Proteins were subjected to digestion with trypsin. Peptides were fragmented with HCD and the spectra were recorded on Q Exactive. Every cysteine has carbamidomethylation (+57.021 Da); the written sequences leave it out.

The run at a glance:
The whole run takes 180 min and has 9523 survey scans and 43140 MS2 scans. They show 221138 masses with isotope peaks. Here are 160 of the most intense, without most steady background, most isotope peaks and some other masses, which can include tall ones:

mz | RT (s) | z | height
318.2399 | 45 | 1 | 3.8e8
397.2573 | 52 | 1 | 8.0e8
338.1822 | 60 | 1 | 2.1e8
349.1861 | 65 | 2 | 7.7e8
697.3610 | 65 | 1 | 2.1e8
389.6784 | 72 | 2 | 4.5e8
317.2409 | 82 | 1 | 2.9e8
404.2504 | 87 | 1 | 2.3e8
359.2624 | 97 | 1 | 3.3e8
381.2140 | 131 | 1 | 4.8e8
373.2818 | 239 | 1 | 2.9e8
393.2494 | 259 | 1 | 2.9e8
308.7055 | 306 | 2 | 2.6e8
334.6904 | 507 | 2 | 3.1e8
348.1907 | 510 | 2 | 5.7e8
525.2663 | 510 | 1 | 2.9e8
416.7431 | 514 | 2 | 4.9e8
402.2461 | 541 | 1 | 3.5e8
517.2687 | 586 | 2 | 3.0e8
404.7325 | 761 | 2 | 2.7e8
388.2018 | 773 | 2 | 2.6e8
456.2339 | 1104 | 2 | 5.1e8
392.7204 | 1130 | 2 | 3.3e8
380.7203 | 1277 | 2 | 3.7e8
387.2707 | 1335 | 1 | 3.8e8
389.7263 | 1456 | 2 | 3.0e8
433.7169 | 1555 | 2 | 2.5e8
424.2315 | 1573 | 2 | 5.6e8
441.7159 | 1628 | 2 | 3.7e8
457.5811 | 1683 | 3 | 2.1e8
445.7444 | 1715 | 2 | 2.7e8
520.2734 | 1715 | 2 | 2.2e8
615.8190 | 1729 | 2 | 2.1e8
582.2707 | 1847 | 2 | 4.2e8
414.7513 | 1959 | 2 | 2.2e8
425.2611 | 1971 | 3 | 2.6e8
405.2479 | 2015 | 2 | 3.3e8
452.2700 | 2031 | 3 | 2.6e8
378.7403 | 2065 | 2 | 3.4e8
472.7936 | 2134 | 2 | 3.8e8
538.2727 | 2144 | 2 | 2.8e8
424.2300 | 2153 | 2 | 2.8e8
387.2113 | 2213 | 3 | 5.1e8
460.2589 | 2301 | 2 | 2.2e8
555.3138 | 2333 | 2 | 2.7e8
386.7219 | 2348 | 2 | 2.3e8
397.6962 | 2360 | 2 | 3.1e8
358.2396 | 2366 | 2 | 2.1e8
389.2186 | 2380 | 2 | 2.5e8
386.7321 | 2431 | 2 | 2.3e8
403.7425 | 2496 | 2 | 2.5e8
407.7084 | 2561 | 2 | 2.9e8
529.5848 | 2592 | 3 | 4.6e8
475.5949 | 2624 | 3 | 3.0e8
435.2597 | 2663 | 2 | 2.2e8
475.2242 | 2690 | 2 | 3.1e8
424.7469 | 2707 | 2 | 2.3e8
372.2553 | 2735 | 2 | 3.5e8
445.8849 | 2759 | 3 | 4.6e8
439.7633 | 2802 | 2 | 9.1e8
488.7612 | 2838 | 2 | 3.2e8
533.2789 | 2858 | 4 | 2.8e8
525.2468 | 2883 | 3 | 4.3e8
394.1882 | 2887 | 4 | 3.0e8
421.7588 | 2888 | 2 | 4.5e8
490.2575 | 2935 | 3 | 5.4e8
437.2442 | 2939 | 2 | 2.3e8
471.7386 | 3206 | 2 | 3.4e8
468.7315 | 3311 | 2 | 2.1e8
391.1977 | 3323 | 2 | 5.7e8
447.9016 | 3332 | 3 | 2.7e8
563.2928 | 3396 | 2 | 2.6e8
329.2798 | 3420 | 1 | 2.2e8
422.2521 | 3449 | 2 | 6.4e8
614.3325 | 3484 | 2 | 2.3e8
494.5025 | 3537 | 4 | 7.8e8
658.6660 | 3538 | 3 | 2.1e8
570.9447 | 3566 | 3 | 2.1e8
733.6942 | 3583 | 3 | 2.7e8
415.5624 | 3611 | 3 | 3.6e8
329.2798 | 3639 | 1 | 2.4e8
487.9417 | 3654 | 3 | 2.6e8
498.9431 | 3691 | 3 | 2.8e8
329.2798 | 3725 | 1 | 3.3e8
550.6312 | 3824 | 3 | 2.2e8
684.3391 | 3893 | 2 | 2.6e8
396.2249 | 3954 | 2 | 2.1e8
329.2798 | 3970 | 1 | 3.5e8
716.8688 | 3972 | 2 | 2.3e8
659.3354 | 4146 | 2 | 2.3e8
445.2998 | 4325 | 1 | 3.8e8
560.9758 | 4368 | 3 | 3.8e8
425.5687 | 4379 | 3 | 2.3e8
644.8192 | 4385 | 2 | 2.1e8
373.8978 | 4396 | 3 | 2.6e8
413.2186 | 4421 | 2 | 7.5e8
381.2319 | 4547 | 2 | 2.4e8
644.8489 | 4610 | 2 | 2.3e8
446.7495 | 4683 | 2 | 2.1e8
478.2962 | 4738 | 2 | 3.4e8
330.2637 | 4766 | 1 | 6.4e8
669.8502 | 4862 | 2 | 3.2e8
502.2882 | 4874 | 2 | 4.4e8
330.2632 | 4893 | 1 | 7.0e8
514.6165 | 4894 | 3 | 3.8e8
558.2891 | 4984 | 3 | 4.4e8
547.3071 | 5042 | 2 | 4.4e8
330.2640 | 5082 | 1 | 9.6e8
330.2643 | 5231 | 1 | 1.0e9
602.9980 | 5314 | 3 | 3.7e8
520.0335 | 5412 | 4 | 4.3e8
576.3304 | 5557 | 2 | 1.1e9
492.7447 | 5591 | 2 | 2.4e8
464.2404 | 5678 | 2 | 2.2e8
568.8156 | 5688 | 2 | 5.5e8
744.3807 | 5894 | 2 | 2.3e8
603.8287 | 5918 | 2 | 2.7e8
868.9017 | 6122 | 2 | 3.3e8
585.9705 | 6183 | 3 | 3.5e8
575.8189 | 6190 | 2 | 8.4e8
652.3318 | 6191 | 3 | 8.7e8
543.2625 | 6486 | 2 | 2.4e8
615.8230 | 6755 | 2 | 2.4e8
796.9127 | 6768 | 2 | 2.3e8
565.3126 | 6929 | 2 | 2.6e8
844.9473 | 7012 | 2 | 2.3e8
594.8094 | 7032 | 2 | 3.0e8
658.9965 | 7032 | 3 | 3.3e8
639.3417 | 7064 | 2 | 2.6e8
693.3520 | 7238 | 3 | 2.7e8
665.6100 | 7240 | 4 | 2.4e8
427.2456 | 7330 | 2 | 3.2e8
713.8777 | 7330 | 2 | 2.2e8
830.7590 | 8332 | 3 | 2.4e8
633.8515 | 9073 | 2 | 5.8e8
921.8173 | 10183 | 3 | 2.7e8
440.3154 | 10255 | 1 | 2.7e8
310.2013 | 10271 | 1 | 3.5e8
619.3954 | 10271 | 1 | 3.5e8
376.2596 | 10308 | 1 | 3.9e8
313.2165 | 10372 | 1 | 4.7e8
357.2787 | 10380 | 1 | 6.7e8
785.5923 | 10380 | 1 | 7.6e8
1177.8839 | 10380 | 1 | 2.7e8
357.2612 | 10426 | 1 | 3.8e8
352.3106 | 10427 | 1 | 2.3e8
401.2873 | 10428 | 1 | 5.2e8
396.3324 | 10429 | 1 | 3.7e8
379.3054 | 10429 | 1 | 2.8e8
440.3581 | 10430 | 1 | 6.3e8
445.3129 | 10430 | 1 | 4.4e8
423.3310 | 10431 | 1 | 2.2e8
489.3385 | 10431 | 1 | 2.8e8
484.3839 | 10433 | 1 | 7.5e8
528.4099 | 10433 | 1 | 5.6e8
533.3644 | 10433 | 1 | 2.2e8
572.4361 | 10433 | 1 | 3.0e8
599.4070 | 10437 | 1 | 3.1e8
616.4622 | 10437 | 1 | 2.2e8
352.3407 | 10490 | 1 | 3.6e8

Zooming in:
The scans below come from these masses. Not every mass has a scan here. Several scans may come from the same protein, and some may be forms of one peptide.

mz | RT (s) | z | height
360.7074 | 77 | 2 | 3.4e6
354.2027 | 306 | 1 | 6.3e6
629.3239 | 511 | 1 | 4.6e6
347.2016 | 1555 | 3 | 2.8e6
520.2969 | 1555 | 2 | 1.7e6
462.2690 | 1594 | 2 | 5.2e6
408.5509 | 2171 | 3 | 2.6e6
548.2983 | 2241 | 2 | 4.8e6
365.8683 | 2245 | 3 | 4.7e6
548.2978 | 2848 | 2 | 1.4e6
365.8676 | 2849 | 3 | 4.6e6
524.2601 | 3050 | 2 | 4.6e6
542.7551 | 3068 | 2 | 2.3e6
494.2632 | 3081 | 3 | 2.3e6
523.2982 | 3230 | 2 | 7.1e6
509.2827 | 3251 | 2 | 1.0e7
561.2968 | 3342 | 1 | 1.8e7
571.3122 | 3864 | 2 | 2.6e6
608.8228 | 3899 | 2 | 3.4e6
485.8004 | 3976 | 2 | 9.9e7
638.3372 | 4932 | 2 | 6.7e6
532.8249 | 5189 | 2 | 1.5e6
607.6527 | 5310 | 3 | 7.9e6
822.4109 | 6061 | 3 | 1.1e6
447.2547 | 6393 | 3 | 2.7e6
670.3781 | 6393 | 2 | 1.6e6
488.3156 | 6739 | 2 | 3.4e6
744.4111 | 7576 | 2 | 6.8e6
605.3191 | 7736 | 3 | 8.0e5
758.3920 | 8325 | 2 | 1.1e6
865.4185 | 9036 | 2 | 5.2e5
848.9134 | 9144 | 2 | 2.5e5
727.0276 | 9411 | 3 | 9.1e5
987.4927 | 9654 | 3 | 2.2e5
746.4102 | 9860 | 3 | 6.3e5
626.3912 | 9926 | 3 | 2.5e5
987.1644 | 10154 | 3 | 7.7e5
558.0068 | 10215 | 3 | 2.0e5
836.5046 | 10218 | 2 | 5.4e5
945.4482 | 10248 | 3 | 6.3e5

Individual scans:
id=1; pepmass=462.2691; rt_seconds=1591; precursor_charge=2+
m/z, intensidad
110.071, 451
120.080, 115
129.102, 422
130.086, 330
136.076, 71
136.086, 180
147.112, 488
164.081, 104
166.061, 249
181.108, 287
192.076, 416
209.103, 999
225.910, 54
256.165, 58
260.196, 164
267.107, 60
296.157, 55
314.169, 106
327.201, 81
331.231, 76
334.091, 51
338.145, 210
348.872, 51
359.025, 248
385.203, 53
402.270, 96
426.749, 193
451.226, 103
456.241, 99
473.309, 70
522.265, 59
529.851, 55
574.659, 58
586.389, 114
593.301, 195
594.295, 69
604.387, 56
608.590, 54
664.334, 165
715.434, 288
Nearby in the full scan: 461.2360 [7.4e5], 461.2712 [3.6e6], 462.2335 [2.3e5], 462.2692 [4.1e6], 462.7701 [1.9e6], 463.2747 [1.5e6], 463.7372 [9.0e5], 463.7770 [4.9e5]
What each peak is: none made
Best candidate: unassigned

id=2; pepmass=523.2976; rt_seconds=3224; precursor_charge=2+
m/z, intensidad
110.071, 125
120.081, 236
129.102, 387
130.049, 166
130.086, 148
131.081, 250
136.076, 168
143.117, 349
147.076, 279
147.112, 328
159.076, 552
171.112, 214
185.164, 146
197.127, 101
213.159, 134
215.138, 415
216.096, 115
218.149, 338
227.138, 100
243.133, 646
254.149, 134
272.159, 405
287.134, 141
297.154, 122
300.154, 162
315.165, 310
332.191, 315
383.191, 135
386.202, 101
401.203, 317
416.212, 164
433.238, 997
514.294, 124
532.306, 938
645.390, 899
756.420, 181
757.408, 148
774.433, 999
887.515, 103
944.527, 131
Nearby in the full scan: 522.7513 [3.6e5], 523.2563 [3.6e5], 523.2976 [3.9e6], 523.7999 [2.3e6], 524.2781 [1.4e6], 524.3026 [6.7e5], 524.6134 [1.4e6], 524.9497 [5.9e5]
What each peak is:
129.102 → y1-H2O
130.086 → y1-NH3
131.081 → a2
143.117 → int GI-CO
147.112 → y1
159.076 → b2
171.112 → int GI
185.164 → int IV-CO
213.159 → int IV
215.138 → int IE-CO
216.096 → int TN
218.149 → y2
243.133 → int IE
254.149 → b3-H2O
272.159 → b3
287.134 → int TNA
300.154 → int GIE
315.165 → y3-NH3
332.191 → y3
383.191 → b4-H2O
386.202 → int VTNA
401.203 → b4
416.212 → y4-NH3
433.238 → y4
532.306 → y5
645.390 → y6
756.420 → y7-H2O
757.408 → y7-NH3
774.433 → y7
887.515 → y8
Best candidate: TGIEIVTNAK [very strong]

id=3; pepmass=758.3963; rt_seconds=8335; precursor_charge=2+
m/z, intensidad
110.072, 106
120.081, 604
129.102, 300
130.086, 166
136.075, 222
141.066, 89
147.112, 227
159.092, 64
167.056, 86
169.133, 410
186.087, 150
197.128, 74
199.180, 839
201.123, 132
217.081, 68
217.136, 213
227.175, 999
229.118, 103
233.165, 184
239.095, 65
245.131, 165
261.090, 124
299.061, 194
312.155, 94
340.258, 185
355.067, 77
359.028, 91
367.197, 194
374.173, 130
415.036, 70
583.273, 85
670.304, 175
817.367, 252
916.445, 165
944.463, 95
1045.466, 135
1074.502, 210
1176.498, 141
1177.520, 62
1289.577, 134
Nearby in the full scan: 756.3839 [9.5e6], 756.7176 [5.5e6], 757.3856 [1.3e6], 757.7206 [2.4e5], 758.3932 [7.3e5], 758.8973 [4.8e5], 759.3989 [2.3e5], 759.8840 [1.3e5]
What each peak is:
120.081 → imm(F)
129.102 → y1-H2O
130.086 → y1-NH3
136.075 → imm(Y)
147.112 → y1
199.180 → a2
201.123 → int EV-CO
217.081 → int SE
217.136 → int LM-CO
227.175 → b2
229.118 → int EV
245.131 → int LM
261.090 → int ME
340.258 → b3
367.197 → y3
374.173 → int LME
583.273 → y5
670.304 → y6
817.367 → y7
916.445 → y8
1045.466 → y9
Best candidate: ILLMEVFSSEGYK [very strong]

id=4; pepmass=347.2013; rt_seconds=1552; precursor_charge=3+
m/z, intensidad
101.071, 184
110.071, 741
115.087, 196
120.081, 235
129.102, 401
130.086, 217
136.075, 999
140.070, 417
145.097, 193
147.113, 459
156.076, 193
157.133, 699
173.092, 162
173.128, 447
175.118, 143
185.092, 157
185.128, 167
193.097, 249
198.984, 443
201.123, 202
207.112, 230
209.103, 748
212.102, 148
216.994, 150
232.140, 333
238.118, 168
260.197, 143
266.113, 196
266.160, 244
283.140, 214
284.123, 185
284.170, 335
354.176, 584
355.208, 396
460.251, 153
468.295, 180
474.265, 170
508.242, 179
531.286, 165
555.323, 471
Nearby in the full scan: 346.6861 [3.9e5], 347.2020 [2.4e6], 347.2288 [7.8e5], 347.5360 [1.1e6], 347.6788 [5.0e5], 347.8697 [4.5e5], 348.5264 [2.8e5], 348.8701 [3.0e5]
What each peak is:
101.071 → a1
110.071 → imm(H)
129.102 → y1-H2O
130.086 → y1-NH3
147.113 → y1
212.102 → b2-H2O
266.160 → y2-H2O
283.140 → b3-H2O
284.123 → b3-NH3
284.170 → y2
354.176 → b4-H2O
355.208 → y3
468.295 → y4
555.323 → y5
Best candidate: QTAALSIAHK [very strong]

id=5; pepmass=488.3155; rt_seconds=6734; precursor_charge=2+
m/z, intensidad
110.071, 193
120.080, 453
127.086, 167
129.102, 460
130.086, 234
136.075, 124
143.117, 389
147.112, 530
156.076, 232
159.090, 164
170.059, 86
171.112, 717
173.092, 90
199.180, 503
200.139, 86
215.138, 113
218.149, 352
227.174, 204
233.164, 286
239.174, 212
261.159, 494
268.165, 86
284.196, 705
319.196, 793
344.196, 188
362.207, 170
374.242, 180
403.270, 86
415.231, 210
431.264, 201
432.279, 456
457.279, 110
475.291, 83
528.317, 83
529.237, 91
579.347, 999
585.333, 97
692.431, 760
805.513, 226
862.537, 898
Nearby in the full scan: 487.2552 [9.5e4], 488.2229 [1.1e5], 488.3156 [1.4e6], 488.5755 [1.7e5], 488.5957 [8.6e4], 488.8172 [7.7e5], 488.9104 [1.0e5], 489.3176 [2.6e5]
What each peak is:
120.080 → imm(F)
129.102 → y1-H2O
130.086 → y1-NH3
143.117 → a2
147.112 → y1
171.112 → b2
173.092 → int TA
199.180 → int II-CO
200.139 → y2-H2O
215.138 → int LT
218.149 → y2
227.174 → int II
233.164 → int IF-CO
261.159 → int IF
284.196 → b3
319.196 → y3
344.196 → int FLT-H2O
362.207 → int FLT
374.242 → int IIF
431.264 → int GIIF
432.279 → y4
475.291 → int IFLT
579.347 → y5
692.431 → y6
805.513 → y7
862.537 → y8
Best candidate: IGIIFLTAK [very strong]

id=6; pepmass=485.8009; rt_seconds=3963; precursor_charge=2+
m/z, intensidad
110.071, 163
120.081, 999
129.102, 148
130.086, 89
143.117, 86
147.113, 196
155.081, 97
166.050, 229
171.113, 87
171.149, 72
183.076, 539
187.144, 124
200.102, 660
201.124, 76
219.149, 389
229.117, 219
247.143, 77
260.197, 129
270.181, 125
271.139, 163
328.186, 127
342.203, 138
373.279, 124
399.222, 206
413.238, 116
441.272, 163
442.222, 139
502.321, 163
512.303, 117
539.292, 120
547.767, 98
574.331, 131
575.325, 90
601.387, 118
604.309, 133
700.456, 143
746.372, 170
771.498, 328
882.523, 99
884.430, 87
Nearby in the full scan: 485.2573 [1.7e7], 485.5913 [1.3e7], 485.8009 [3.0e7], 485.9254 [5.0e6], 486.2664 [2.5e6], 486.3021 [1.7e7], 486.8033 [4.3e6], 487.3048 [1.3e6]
What each peak is:
129.102 → y1-H2O
130.086 → y1-NH3
147.113 → y1
183.076 → b2-NH3
200.102 → b2
260.197 → y2
270.181 → int AVV
271.139 → b3
328.186 → int VVE
342.203 → int VEL
373.279 → y3
399.222 → int AVVE
441.272 → y8-H2O++
502.321 → y4
601.387 → y5
700.456 → y6
771.498 → y7
882.523 → y8-NH3
Best candidate: AQAVVELIK [very strong]

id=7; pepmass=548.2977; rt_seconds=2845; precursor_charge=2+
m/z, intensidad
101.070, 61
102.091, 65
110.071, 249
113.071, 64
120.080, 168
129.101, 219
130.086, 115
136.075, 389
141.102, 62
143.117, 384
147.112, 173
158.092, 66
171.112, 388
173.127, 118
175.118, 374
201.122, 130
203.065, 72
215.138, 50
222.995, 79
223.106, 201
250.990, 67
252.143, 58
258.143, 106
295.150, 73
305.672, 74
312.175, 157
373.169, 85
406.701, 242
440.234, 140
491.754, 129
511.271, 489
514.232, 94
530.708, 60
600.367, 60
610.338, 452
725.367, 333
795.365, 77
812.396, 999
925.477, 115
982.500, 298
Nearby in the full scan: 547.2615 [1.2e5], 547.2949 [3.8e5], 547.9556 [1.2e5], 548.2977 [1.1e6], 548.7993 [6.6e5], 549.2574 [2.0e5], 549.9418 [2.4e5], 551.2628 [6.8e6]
What each peak is:
101.070 → imm(Q)
110.071 → imm(H)
143.117 → a2
158.092 → y1-NH3
171.112 → b2
173.127 → int IS-CO
175.118 → y1
201.122 → int IS
203.065 → int SD
258.143 → int GIS
295.150 → y2-NH3
305.672 → y5++
312.175 → y2
373.169 → int GISD
406.701 → y7++
440.234 → y3
491.754 → y9++
511.271 → y4
610.338 → y5
725.367 → y6
795.365 → y7-NH3
812.396 → y7
925.477 → y8
982.500 → y9
Best candidate: IGISDVAQHR [very strong]

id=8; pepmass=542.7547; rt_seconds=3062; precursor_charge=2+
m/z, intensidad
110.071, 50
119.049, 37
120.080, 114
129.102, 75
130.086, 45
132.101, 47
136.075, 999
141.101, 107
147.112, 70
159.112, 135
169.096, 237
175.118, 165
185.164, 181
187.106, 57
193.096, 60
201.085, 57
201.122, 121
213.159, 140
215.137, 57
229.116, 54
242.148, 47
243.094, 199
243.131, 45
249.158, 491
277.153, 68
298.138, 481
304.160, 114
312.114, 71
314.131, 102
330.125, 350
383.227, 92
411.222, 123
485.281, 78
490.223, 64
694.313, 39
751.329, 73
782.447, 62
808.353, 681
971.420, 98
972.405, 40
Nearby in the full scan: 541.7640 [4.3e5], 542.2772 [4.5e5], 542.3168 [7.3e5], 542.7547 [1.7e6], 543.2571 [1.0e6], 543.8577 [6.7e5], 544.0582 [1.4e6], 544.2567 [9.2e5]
What each peak is:
120.080 → imm(F)
136.075 → imm(Y)
175.118 → y1
249.158 → a2
277.153 → b2
304.160 → y2
490.223 → y4
694.313 → y6
751.329 → y7
808.353 → y8
971.420 → y9
Best candidate: LYGGGFGEER [very strong]

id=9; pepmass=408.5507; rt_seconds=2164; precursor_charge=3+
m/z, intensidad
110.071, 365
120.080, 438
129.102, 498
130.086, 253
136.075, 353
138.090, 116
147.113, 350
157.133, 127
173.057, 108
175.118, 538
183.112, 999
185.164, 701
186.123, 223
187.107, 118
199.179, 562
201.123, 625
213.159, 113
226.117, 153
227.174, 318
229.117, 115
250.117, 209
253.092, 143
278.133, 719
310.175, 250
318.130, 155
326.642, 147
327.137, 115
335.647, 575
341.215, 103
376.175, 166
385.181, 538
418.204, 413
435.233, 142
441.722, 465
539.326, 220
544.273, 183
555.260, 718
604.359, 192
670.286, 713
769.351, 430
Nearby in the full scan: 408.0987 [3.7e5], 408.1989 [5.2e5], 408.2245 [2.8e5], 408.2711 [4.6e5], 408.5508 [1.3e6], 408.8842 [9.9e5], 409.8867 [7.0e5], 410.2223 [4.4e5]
What each peak is:
110.071 → imm(H)
175.118 → y1
185.164 → int VI-CO
199.179 → int IL-CO
201.123 → a2
213.159 → int VI
227.174 → int IL
229.117 → b2
253.092 → int DH
278.133 → y4++
326.642 → y5-H2O++
327.137 → y5-NH3++
335.647 → y5++
376.175 → y6-H2O++
385.181 → y6++
418.204 → y3
441.722 → y7++
555.260 → y4
670.286 → y5
769.351 → y6
Best candidate: EVILVDHNER [very strong]

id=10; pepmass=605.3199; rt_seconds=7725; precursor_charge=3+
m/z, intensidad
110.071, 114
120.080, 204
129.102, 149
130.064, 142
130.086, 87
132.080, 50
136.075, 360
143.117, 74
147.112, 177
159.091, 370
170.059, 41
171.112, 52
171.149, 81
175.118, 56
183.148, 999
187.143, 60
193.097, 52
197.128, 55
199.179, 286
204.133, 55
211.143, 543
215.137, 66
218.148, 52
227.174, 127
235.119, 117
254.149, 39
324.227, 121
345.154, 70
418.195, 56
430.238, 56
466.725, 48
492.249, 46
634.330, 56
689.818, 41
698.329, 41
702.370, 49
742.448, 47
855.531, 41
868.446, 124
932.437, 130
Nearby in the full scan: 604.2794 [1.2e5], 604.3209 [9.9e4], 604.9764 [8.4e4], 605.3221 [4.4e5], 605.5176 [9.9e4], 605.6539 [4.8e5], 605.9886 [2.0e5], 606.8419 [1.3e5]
What each peak is:
110.071 → imm(H)
120.080 → imm(F)
129.102 → y1-H2O
130.086 → y1-NH3
147.112 → y1
159.091 → imm(W)
183.148 → a2
187.143 → int IT-CO
197.128 → int IT-H2O
199.179 → int II-CO
211.143 → b2
215.137 → int IT
218.148 → y2
227.174 → int II
235.119 → int PH
324.227 → b3
345.154 → int TGW
418.195 → y6++
466.725 → y7++
634.330 → y5-CH4SO
698.329 → y5
868.446 → y7-CH4SO
932.437 → y7
Best candidate: PIIITGWTPHWM(ox)FAK [strong] or PIIITGWTPHW(ox)MFAK [very weak]

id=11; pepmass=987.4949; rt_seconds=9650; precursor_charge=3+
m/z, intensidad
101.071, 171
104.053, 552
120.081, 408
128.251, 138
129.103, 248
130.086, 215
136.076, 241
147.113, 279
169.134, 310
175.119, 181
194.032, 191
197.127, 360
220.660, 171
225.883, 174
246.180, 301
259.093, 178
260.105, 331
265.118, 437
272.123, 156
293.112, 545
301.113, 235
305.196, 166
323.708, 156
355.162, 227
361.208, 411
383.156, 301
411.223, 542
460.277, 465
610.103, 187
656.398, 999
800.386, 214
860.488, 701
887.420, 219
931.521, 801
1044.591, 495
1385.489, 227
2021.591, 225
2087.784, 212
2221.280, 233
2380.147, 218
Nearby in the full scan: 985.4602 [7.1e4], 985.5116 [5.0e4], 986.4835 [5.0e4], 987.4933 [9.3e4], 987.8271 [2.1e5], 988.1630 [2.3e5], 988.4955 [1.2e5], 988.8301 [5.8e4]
What each peak is:
101.071 → imm(Q)
104.053 → imm(M)
120.081 → imm(F)
129.103 → y1-H2O
130.086 → y1-NH3
136.076 → imm(Y)
147.113 → y1
169.134 → int PV-CO
197.127 → int PV
246.180 → y2
259.093 → int EE
260.105 → int MQ
265.118 → a2
272.123 → int N(deam)GV
293.112 → b2
301.113 → int QN(deam)G
361.208 → y3
411.223 → int PVVD
460.277 → y4
656.398 → y6
860.488 → y8
887.420 → b8
931.521 → y9
Best candidate: EYIGPAQQGIEEAMQN(deam)GVLAGFPVVDVK [moderate] or EYIGPAQQGIEEAMQNGVLAGFPVVDVK isolated at M+1 [very weak] or EYIGPAQQGIEEAMQ(deam)NGVLAGFPVVDVK [very weak]

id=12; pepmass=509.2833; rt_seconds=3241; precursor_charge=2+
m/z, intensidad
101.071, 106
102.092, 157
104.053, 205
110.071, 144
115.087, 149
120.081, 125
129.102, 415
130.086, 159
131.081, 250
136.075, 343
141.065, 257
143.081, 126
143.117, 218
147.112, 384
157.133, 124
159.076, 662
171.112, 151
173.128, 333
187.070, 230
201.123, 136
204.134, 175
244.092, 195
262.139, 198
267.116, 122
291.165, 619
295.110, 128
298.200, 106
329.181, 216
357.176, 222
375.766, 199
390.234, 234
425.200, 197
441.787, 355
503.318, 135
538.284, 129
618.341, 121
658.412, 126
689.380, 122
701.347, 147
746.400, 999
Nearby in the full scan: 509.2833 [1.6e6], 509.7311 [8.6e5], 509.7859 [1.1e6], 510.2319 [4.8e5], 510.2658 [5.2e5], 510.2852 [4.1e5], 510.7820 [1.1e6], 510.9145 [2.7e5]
What each peak is:
129.102 → y1-H2O
130.086 → y1-NH3
131.081 → a2
141.065 → b2-H2O
143.117 → int GI-CO
147.112 → y1
159.076 → b2
171.112 → int GI
187.070 → int AD
204.134 → y2
244.092 → int GAD
291.165 → y3
329.181 → b4
357.176 → int IGAD
390.234 → y4
503.318 → y5
618.341 → y6
689.380 → y7
746.400 → y8
Best candidate: TGIGADIVSGK [very strong]

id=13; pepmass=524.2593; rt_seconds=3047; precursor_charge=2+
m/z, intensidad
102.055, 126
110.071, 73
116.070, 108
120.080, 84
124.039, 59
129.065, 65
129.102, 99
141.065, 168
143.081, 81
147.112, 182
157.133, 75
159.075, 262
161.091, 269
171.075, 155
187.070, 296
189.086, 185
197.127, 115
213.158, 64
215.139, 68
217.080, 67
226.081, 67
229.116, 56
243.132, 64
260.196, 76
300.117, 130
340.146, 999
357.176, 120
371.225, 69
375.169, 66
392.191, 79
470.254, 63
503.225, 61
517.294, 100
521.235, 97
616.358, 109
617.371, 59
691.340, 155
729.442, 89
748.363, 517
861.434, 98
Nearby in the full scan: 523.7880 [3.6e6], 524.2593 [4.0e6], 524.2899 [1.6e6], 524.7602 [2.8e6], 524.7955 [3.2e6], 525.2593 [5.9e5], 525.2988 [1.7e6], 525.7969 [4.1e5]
What each peak is:
102.055 → a1
129.102 → y1-H2O
147.112 → y1
215.139 → a2
243.132 → b2
340.146 → b3-NH3
357.176 → b3
375.169 → y3-NH3
392.191 → y3
503.225 → y4-H2O
521.235 → y4
691.340 → y6
Best candidate: EINVAENMK [moderate]

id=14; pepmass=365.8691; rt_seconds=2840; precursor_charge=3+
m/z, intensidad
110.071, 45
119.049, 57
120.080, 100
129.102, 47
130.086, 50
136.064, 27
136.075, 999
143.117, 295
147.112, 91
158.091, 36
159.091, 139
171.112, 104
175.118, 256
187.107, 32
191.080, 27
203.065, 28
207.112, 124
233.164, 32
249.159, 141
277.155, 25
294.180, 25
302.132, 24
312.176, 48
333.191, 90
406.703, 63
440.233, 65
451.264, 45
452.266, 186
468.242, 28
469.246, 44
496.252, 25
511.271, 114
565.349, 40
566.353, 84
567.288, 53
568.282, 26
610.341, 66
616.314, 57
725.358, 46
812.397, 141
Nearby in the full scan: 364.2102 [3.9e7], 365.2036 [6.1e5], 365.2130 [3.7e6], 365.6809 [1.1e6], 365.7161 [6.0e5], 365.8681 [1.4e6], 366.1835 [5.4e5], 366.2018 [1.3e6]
Same neutral mass as scan 7, at another charge and at about the same time. The peaks in common include that scan's b2, y1, y2, y3, y4, y5, y7 and y7++.
What each peak is:
110.071 → imm(H)
143.117 → a2
158.091 → y1-NH3
171.112 → b2
175.118 → y1
302.132 → int SDV
312.176 → y2
406.703 → y7++
440.233 → y3
468.242 → b5-H2O
511.271 → y4
610.341 → y5
812.397 → y7
Best candidate: IGISDVAQHR [very strong]

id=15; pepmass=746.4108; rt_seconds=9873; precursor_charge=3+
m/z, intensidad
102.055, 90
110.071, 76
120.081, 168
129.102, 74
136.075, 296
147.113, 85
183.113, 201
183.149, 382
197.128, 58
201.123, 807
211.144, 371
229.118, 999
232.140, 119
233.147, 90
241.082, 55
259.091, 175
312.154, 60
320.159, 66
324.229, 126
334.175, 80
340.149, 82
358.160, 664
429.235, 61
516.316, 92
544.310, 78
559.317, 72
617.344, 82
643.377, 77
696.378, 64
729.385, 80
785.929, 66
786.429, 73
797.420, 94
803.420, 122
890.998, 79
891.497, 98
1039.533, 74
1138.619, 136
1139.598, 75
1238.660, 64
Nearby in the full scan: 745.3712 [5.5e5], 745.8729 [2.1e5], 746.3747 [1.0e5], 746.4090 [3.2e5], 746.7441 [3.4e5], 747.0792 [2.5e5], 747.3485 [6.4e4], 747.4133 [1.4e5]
What each peak is:
102.055 → imm(E)
110.071 → imm(H)
129.102 → y1-H2O
136.075 → imm(Y)
147.113 → y1
183.149 → int PL-CO
197.128 → int VP
201.123 → a2
211.144 → int PL
229.118 → b2
241.082 → int EE-H2O
259.091 → int EE
320.159 → int GYV
324.229 → int PLL
334.175 → int LGY
340.149 → b3-H2O
358.160 → b3
544.310 → int PLLGY
559.317 → y5
643.377 → int PLLGYV
696.378 → y6
729.385 → y13++
785.929 → y14++
786.429 → y14++ isotope
797.420 → y7
890.998 → y16++
891.497 → y16++ isotope
1138.619 → y10
Best candidate: VEEVPLLGYVVEITHANNLK [very strong]

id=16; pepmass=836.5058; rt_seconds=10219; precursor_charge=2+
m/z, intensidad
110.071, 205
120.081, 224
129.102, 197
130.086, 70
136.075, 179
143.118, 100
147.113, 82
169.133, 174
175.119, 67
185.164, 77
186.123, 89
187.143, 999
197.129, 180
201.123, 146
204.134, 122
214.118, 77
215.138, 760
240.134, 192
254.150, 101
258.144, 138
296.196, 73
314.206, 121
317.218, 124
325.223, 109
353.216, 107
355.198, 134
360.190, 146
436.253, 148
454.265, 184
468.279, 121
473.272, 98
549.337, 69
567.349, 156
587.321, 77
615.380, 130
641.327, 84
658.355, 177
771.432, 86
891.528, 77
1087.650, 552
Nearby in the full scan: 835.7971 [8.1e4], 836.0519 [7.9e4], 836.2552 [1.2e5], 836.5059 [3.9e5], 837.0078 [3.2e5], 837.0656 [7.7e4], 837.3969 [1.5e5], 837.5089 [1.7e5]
What each peak is:
129.102 → y1-H2O
130.086 → y1-NH3
136.075 → imm(Y)
147.113 → y1
186.123 → y2-H2O
187.143 → a2
197.129 → b2-H2O
204.134 → y2
215.138 → b2
240.134 → int VGT-H2O
258.144 → int VGT
296.196 → b3-H2O
314.206 → b3
317.218 → y3
353.216 → b4-H2O
360.190 → int PVY
454.265 → b5-H2O
473.272 → int LPVY
567.349 → b6-H2O
587.321 → int PVYLN
615.380 → y6
658.355 → int PVYLNA
891.528 → y8
1087.650 → y10
Best candidate: TLVGTLPVYLNALLGK [very strong]

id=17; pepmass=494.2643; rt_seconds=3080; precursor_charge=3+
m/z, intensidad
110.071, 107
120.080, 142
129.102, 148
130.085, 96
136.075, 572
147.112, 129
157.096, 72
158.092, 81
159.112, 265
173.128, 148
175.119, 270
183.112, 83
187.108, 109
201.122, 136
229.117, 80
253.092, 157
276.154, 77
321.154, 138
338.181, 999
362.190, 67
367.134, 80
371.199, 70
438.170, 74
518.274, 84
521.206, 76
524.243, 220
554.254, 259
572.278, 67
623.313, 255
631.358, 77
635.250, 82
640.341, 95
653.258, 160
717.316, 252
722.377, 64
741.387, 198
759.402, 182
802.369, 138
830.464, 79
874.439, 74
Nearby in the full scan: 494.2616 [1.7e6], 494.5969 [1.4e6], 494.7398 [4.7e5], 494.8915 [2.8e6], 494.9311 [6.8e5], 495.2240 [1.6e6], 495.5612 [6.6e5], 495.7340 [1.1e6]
What each peak is:
136.075 → imm(Y)
158.092 → y1-NH3
173.128 → int TV-CO
175.119 → y1
183.112 → int TV-H2O
201.122 → int TV
321.154 → y2-NH3
338.181 → y2
371.199 → b7-H2O++
524.243 → y4
623.313 → y5
640.341 → b6-H2O
722.377 → y6
741.387 → b7-H2O
759.402 → b7
Best candidate: LRESATTVVADYR [strong]

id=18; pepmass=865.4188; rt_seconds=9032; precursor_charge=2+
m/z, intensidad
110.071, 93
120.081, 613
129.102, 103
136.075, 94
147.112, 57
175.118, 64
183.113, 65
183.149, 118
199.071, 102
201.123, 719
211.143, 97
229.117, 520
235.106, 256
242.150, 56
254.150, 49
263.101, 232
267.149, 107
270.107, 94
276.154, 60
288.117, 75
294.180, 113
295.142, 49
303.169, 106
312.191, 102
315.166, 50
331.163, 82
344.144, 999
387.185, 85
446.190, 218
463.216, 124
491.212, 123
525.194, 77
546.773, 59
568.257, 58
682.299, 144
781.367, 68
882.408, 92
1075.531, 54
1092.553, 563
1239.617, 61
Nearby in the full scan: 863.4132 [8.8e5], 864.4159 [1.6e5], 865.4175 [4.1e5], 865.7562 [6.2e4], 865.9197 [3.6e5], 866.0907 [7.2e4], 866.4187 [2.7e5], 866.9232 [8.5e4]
What each peak is:
120.081 → imm(F)
129.102 → y1-H2O
136.075 → imm(Y)
147.112 → y1
183.149 → int PL-CO
201.123 → a2
211.143 → int PL
229.117 → b2
235.106 → int DF-CO
263.101 → int DF
267.149 → int FF-CO
276.154 → y2
294.180 → int PLT-H2O
295.142 → int FF
312.191 → int PLT
315.166 → int TVN
344.144 → b3
387.185 → y3-H2O
463.216 → a4
491.212 → b4
546.773 → y9++
568.257 → y4
682.299 → y5
781.367 → y6
882.408 → y7
1075.531 → y9-NH3
1092.553 → y9
1239.617 → y10
Best candidate: DLDFFPLTVNYEEK [very strong]

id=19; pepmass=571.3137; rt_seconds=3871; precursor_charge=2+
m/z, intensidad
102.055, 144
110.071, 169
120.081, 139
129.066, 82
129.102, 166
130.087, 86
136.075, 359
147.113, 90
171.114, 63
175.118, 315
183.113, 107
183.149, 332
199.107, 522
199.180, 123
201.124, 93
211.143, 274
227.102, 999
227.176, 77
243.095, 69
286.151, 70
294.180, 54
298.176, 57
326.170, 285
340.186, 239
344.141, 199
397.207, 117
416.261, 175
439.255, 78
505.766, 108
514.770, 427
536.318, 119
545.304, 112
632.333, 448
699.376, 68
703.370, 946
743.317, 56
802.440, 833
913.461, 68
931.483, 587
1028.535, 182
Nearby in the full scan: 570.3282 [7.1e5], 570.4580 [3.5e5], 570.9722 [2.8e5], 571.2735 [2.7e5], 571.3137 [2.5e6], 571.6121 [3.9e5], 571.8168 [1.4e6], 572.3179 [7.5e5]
What each peak is:
102.055 → imm(E)
171.114 → int VA
175.118 → y1
183.149 → a2
199.107 → int PE-CO
211.143 → b2
227.102 → int PE
286.151 → y2-NH3
326.170 → int PEV
340.186 → b3
397.207 → int PEVA
416.261 → y3
439.255 → b4
505.766 → y9-H2O++
514.770 → y9++
545.304 → y4
632.333 → y5
703.370 → y6
802.440 → y7
931.483 → y8
1028.535 → y9
Best candidate: LPEVASEIQR [very strong]

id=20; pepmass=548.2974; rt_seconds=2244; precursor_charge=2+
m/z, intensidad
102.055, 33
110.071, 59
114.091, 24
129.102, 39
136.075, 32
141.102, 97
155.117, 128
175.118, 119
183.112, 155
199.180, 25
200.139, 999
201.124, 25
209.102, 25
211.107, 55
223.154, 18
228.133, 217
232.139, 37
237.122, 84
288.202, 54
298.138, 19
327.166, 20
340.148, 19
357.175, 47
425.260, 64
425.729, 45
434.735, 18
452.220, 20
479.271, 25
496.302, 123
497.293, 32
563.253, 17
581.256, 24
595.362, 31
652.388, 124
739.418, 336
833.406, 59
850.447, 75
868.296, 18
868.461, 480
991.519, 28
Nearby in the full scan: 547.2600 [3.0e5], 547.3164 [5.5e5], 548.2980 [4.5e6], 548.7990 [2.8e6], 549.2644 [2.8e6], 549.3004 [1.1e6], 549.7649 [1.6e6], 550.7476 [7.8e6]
What each peak is:
102.055 → imm(E)
110.071 → imm(H)
175.118 → y1
200.139 → a2
209.102 → int AH
211.107 → b2-NH3
228.133 → b2
288.202 → y2
340.148 → b3-NH3
357.175 → b3
425.260 → y3
425.729 → y8-H2O++
434.735 → y8++
479.271 → y4-NH3
496.302 → y4
595.362 → y5
652.388 → y6
739.418 → y7
850.447 → y8-H2O
868.461 → y8
Best candidate: NIESGVAHIR [very strong]

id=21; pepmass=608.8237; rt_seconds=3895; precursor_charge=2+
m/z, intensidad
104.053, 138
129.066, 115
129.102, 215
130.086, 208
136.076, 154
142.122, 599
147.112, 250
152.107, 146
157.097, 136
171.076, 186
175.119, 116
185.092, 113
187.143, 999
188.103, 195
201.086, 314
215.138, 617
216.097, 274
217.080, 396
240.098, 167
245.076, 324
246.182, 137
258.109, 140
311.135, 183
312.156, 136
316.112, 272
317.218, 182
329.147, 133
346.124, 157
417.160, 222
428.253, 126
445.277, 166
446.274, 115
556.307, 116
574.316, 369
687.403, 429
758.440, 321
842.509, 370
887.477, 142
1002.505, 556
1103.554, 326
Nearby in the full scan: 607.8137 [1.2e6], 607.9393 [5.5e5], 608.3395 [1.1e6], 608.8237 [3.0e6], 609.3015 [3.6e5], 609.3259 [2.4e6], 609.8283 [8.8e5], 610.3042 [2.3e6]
What each peak is: none made
Best candidate: no peptide assigned

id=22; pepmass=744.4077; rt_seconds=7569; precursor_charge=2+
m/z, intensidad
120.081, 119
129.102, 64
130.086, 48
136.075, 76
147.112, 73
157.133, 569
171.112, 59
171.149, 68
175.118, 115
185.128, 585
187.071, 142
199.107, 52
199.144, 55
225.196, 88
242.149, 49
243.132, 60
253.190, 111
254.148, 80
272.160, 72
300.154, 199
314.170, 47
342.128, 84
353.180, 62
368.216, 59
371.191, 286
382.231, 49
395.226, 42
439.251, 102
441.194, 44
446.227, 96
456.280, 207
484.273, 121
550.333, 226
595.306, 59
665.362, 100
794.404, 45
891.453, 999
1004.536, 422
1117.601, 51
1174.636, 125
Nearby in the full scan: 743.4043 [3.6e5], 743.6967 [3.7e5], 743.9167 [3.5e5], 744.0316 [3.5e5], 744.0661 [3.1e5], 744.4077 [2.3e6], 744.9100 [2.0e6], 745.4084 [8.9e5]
What each peak is:
136.075 → imm(Y)
157.133 → a2
171.112 → int GI
175.118 → y1
185.128 → b2
187.071 → int EG
243.132 → int LE
300.154 → int LEG
314.170 → b3
342.128 → int PED
353.180 → b4-H2O
371.191 → b4
441.194 → int PEDV
446.227 → y7++
456.280 → a5
484.273 → b5
550.333 → y4
665.362 → y5
794.404 → y6
891.453 → y7
1004.536 → y8
1174.636 → y10
Best candidate: ALEGILPEDVLYR [very strong]

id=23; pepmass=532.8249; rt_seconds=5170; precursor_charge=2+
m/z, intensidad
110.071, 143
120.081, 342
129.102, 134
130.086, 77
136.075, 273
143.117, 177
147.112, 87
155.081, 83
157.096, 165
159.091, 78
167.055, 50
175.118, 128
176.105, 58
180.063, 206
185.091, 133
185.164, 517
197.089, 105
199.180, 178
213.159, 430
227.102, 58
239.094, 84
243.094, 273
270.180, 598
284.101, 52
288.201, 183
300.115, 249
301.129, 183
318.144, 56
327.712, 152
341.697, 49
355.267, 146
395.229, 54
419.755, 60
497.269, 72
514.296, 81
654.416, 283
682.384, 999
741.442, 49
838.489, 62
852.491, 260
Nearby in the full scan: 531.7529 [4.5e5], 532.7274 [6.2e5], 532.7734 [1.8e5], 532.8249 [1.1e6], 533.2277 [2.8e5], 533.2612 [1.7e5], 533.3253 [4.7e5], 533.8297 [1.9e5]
What each peak is:
129.102 → int VG-CO
157.096 → int VG
175.118 → y1
185.164 → a2
213.159 → b2
227.102 → int PE
270.180 → b3
288.201 → y2
341.697 → y6++
497.269 → y4-NH3
514.296 → y4
682.384 → y6
852.491 → y8
Best candidate: LVGIPAPEIR [very strong]

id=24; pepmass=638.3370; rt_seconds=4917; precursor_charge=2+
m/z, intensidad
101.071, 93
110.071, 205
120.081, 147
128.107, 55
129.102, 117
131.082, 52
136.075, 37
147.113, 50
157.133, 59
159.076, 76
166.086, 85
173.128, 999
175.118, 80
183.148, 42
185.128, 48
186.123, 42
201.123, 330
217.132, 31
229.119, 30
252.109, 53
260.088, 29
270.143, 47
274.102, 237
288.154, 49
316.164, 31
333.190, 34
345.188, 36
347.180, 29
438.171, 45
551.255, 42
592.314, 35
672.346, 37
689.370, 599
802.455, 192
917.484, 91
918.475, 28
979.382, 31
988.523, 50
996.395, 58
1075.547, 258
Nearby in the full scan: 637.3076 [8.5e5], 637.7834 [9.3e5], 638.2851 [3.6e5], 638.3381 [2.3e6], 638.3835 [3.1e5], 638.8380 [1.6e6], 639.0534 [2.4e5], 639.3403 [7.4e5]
What each peak is:
101.071 → imm(Q)
120.081 → imm(F)
131.082 → int SA-CO
159.076 → int SA
173.128 → a2
175.118 → y1
201.123 → b2
229.119 → int DL
270.143 → b3-H2O
274.102 → int SAD
288.154 → b3
316.164 → int PFA
345.188 → y6++
592.314 → y5
672.346 → y6-NH3
689.370 → y6
802.455 → y7
917.484 → y8
988.523 → y9
1075.547 → y10
Best candidate: TVSADLPFAQAR [very strong]

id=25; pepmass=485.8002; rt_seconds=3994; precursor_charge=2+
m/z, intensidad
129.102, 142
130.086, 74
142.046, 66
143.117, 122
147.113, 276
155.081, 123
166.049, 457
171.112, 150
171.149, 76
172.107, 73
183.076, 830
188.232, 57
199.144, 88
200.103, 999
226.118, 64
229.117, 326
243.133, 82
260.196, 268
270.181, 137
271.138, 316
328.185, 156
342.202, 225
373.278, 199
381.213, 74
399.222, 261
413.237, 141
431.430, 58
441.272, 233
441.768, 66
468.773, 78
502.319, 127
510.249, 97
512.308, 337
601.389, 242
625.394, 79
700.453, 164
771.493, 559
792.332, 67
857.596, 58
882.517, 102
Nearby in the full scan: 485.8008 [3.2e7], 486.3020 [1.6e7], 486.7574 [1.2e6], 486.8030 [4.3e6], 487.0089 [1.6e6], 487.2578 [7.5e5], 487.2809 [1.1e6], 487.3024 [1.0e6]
The same precursor as scan 6. The peaks in common include scan 6's b3, y1, y2, y3, y4, y5, y6 and y7.
What each peak is:
129.102 → y1-H2O
130.086 → y1-NH3
143.117 → int AV-CO
147.113 → y1
171.112 → int AV
171.149 → int VV-CO
172.107 → a2
183.076 → b2-NH3
199.144 → int VV
200.103 → b2
229.117 → int VE
243.133 → int EL
260.196 → y2
270.181 → int AVV
271.138 → b3
328.185 → int VVE
342.202 → int VEL
373.278 → y3
399.222 → int AVVE
441.272 → y8-H2O++
441.768 → y8-NH3++
502.319 → y4
601.389 → y5
700.453 → y6
771.493 → y7
882.517 → y8-NH3
Best candidate: AQAVVELIK [very strong]

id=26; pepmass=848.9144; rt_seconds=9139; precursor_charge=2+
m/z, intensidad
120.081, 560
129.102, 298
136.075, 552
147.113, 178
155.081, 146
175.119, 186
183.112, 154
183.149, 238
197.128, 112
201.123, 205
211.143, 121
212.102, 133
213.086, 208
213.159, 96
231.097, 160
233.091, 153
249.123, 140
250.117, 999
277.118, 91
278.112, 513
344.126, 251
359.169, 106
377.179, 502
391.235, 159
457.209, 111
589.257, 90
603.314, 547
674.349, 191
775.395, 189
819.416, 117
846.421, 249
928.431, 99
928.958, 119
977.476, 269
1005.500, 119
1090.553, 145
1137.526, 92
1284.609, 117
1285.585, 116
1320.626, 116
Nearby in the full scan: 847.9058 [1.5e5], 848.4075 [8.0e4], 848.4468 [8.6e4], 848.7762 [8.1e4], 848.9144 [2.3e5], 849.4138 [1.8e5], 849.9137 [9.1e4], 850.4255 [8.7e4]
What each peak is:
129.102 → y1-H2O
136.075 → imm(Y)
147.113 → y1
183.112 → int VT-H2O
201.123 → int VT
213.086 → int PD
231.097 → int TE
250.117 → a2
278.112 → b2
344.126 → int PDM
359.169 → b3-H2O
377.179 → b3
391.235 → y3
457.209 → int PDML
589.257 → b5-H2O
603.314 → y5
674.349 → y6
775.395 → y7
977.476 → y9
1090.553 → y10
Best candidate: NYVTELMATAPDMLK [very strong]

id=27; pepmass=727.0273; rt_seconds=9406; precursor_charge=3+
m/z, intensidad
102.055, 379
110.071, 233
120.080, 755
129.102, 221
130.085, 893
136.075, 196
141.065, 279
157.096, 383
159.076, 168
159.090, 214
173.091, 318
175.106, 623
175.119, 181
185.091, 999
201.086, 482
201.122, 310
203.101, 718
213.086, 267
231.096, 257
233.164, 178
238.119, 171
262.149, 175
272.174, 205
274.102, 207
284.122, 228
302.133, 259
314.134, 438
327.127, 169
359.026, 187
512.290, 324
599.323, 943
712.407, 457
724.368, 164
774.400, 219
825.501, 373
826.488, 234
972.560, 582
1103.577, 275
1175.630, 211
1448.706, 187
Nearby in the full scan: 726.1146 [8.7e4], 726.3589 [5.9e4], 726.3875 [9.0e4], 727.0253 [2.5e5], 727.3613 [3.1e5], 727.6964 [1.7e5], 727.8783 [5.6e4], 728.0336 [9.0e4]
What each peak is:
102.055 → imm(E)
110.071 → imm(H)
120.080 → imm(F)
129.102 → int VG-CO
157.096 → int VG
173.091 → int TA
175.106 → a2
175.119 → y1
185.091 → b2-H2O
201.086 → int AE
201.122 → int LS
203.101 → b2
213.086 → int TE-H2O
231.096 → int TE
262.149 → y2
274.102 → int GDT
284.122 → int ETA-H2O
302.133 → int ETA
314.134 → b3-H2O
512.290 → y4
599.323 → y5
712.407 → y6
724.368 → y13++
825.501 → y7
972.560 → y8
Best candidate: TTETAEVGDTAMFLLSHLSR [strong]

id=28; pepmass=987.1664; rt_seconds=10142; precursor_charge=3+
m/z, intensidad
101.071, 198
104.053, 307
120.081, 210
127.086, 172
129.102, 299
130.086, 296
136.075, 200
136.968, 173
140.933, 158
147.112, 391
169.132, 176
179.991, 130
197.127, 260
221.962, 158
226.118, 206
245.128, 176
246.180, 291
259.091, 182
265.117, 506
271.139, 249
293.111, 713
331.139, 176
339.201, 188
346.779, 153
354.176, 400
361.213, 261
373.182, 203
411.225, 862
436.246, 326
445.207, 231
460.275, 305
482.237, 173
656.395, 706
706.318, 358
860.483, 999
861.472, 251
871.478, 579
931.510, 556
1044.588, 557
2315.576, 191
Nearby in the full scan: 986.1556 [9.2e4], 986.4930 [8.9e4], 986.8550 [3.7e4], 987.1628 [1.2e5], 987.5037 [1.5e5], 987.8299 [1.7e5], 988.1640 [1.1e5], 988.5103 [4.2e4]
What each peak is:
101.071 → imm(Q)
104.053 → imm(M)
120.081 → imm(F)
129.102 → y1-H2O
130.086 → y1-NH3
136.075 → imm(Y)
147.112 → y1
169.132 → int PV-CO
197.127 → int PV
226.118 → int GPA
245.128 → int FP
246.180 → y2
259.091 → int EE
265.117 → a2
271.139 → int NGV
293.111 → b2
331.139 → int AMQ
339.201 → int IGPA
354.176 → int GPAQ
373.182 → int AGFP
411.225 → int PVVD
445.207 → b4-H2O
460.275 → y4
482.237 → int PAQQG
656.395 → y6
860.483 → y8
Best candidate: EYIGPAQQGIEEAMQNGVLAGFPVVDVK [strong]

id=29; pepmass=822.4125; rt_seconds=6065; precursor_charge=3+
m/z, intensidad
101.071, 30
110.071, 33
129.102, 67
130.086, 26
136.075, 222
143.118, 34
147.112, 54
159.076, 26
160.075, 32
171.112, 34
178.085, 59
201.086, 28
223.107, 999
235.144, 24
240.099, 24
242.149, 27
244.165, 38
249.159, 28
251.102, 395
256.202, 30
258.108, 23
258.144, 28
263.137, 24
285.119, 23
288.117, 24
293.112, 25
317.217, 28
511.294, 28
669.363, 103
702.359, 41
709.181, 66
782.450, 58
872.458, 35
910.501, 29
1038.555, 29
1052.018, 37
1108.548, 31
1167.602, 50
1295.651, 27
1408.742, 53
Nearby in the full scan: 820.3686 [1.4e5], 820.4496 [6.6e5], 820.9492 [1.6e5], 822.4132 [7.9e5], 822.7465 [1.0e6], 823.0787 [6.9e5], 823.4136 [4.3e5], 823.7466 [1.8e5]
What each peak is:
101.071 → imm(Q)
110.071 → imm(H)
129.102 → y1-H2O
130.086 → y1-NH3
136.075 → imm(Y)
143.118 → int LG-CO
147.112 → y1
159.076 → int SA
171.112 → int LG
201.086 → int AE
223.107 → a2
235.144 → int YV-CO
242.149 → int LQ
251.102 → b2
258.108 → int QE
258.144 → int LGS
263.137 → int YV
288.117 → int SAE
293.112 → int EY
317.217 → y3
511.294 → y5
669.363 → y7
782.450 → y8
910.501 → y9
1038.555 → y10
1167.602 → y11
1295.651 → y12
1408.742 → y13
Best candidate: SYLGSSAEYVLQEQQLGTGHAVK [very strong]

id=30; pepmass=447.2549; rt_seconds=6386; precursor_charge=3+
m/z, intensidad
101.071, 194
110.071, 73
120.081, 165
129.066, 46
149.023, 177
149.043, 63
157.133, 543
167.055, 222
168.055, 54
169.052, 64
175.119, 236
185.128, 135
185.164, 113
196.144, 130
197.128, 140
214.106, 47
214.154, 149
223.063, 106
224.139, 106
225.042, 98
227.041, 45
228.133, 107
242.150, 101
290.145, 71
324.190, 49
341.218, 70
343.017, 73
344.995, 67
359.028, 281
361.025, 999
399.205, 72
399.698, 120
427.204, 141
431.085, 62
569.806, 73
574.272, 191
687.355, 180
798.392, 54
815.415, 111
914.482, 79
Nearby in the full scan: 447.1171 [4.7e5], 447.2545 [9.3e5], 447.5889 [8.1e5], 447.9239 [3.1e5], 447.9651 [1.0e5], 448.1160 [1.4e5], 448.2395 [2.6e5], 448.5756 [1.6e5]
What each peak is:
101.071 → imm(Q)
110.071 → imm(H)
120.081 → imm(F)
157.133 → a2
175.119 → y1
185.128 → b2
214.106 → y3++
290.145 → y2
341.218 → int QLV
399.205 → y6-H2O++
399.698 → y6-NH3++
427.204 → y3
569.806 → y9-NH3++
574.272 → y4
687.355 → y5
798.392 → y6-NH3
815.415 → y6
914.482 → y7
Best candidate: ALQLVQLFHDR [very strong]

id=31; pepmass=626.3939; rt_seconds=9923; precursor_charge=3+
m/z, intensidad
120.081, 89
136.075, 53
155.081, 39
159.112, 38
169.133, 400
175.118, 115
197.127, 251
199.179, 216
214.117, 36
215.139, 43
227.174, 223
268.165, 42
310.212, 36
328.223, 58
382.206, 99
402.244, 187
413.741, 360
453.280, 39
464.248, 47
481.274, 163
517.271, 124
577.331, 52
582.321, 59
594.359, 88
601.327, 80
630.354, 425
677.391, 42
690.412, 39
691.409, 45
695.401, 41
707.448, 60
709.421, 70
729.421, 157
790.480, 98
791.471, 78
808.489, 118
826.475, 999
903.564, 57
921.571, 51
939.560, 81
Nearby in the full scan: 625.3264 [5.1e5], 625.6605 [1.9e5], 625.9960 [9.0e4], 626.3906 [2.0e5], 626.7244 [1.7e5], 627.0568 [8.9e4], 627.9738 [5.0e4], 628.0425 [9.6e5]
What each peak is:
155.081 → int PG
169.133 → int PV-CO
175.118 → y1
197.127 → int PV
199.179 → a2
215.139 → int LT
227.174 → b2
268.165 → int PGL
310.212 → b3-H2O
328.223 → b3
382.206 → int PGLN
402.244 → y3
413.741 → y7++
517.271 → y4
630.354 → y5
691.409 → b7-H2O
709.421 → b7
729.421 → y6
826.475 → y7
939.560 → y8
Best candidate: LLTPGLNILIPVIDQVR isolated at M+3 [very strong]

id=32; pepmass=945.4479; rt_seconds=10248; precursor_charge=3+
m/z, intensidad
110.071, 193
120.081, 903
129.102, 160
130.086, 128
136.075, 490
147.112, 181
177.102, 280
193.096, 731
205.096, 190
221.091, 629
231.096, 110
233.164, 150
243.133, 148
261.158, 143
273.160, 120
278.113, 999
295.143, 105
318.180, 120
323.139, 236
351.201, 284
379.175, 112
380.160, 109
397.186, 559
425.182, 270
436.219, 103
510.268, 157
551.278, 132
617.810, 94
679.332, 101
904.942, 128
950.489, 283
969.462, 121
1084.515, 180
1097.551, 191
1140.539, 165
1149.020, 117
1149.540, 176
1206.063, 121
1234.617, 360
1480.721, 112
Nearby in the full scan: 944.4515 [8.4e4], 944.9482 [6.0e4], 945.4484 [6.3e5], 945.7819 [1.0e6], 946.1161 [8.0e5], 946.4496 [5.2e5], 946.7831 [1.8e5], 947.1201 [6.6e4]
What each peak is: none made
Best candidate: unknown

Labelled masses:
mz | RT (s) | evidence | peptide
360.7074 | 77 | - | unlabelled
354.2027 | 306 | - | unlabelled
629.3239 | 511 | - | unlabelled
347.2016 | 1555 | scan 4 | QTAALSIAHK
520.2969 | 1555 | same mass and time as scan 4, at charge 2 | QTAALSIAHK
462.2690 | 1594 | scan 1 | unlabelled
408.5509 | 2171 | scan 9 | EVILVDHNER
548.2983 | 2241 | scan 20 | NIESGVAHIR
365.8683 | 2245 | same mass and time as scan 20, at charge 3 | NIESGVAHIR
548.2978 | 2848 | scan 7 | IGISDVAQHR
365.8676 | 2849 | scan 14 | IGISDVAQHR
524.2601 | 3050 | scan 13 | EINVAENMK (uncertain)
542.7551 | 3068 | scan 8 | LYGGGFGEER
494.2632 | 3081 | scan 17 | LRESATTVVADYR
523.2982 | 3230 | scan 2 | TGIEIVTNAK
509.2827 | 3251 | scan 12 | TGIGADIVSGK
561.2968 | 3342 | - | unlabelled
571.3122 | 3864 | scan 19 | LPEVASEIQR
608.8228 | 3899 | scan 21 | unlabelled
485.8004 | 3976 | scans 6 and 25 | AQAVVELIK
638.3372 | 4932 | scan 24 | TVSADLPFAQAR
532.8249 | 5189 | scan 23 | LVGIPAPEIR
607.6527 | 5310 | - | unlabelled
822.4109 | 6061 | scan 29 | SYLGSSAEYVLQEQQLGTGHAVK
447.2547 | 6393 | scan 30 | ALQLVQLFHDR
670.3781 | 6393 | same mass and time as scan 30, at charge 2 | ALQLVQLFHDR
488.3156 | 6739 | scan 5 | IGIIFLTAK
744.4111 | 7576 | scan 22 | ALEGILPEDVLYR
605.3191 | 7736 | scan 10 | PIIITGWTPHWM(ox)FAK (site uncertain)
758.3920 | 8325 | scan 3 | ILLMEVFSSEGYK
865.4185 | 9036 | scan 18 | DLDFFPLTVNYEEK
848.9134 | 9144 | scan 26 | NYVTELMATAPDMLK
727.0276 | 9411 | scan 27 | TTETAEVGDTAMFLLSHLSR
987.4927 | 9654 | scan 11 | EYIGPAQQGIEEAMQN(deam)GVLAGFPVVDVK (uncertain)
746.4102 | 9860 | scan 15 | VEEVPLLGYVVEITHANNLK
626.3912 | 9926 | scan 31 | LLTPGLNILIPVIDQVR isolated at M+3
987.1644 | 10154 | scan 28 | EYIGPAQQGIEEAMQNGVLAGFPVVDVK
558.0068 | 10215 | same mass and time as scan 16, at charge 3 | TLVGTLPVYLNALLGK
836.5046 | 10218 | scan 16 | TLVGTLPVYLNALLGK
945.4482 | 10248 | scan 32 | unlabelled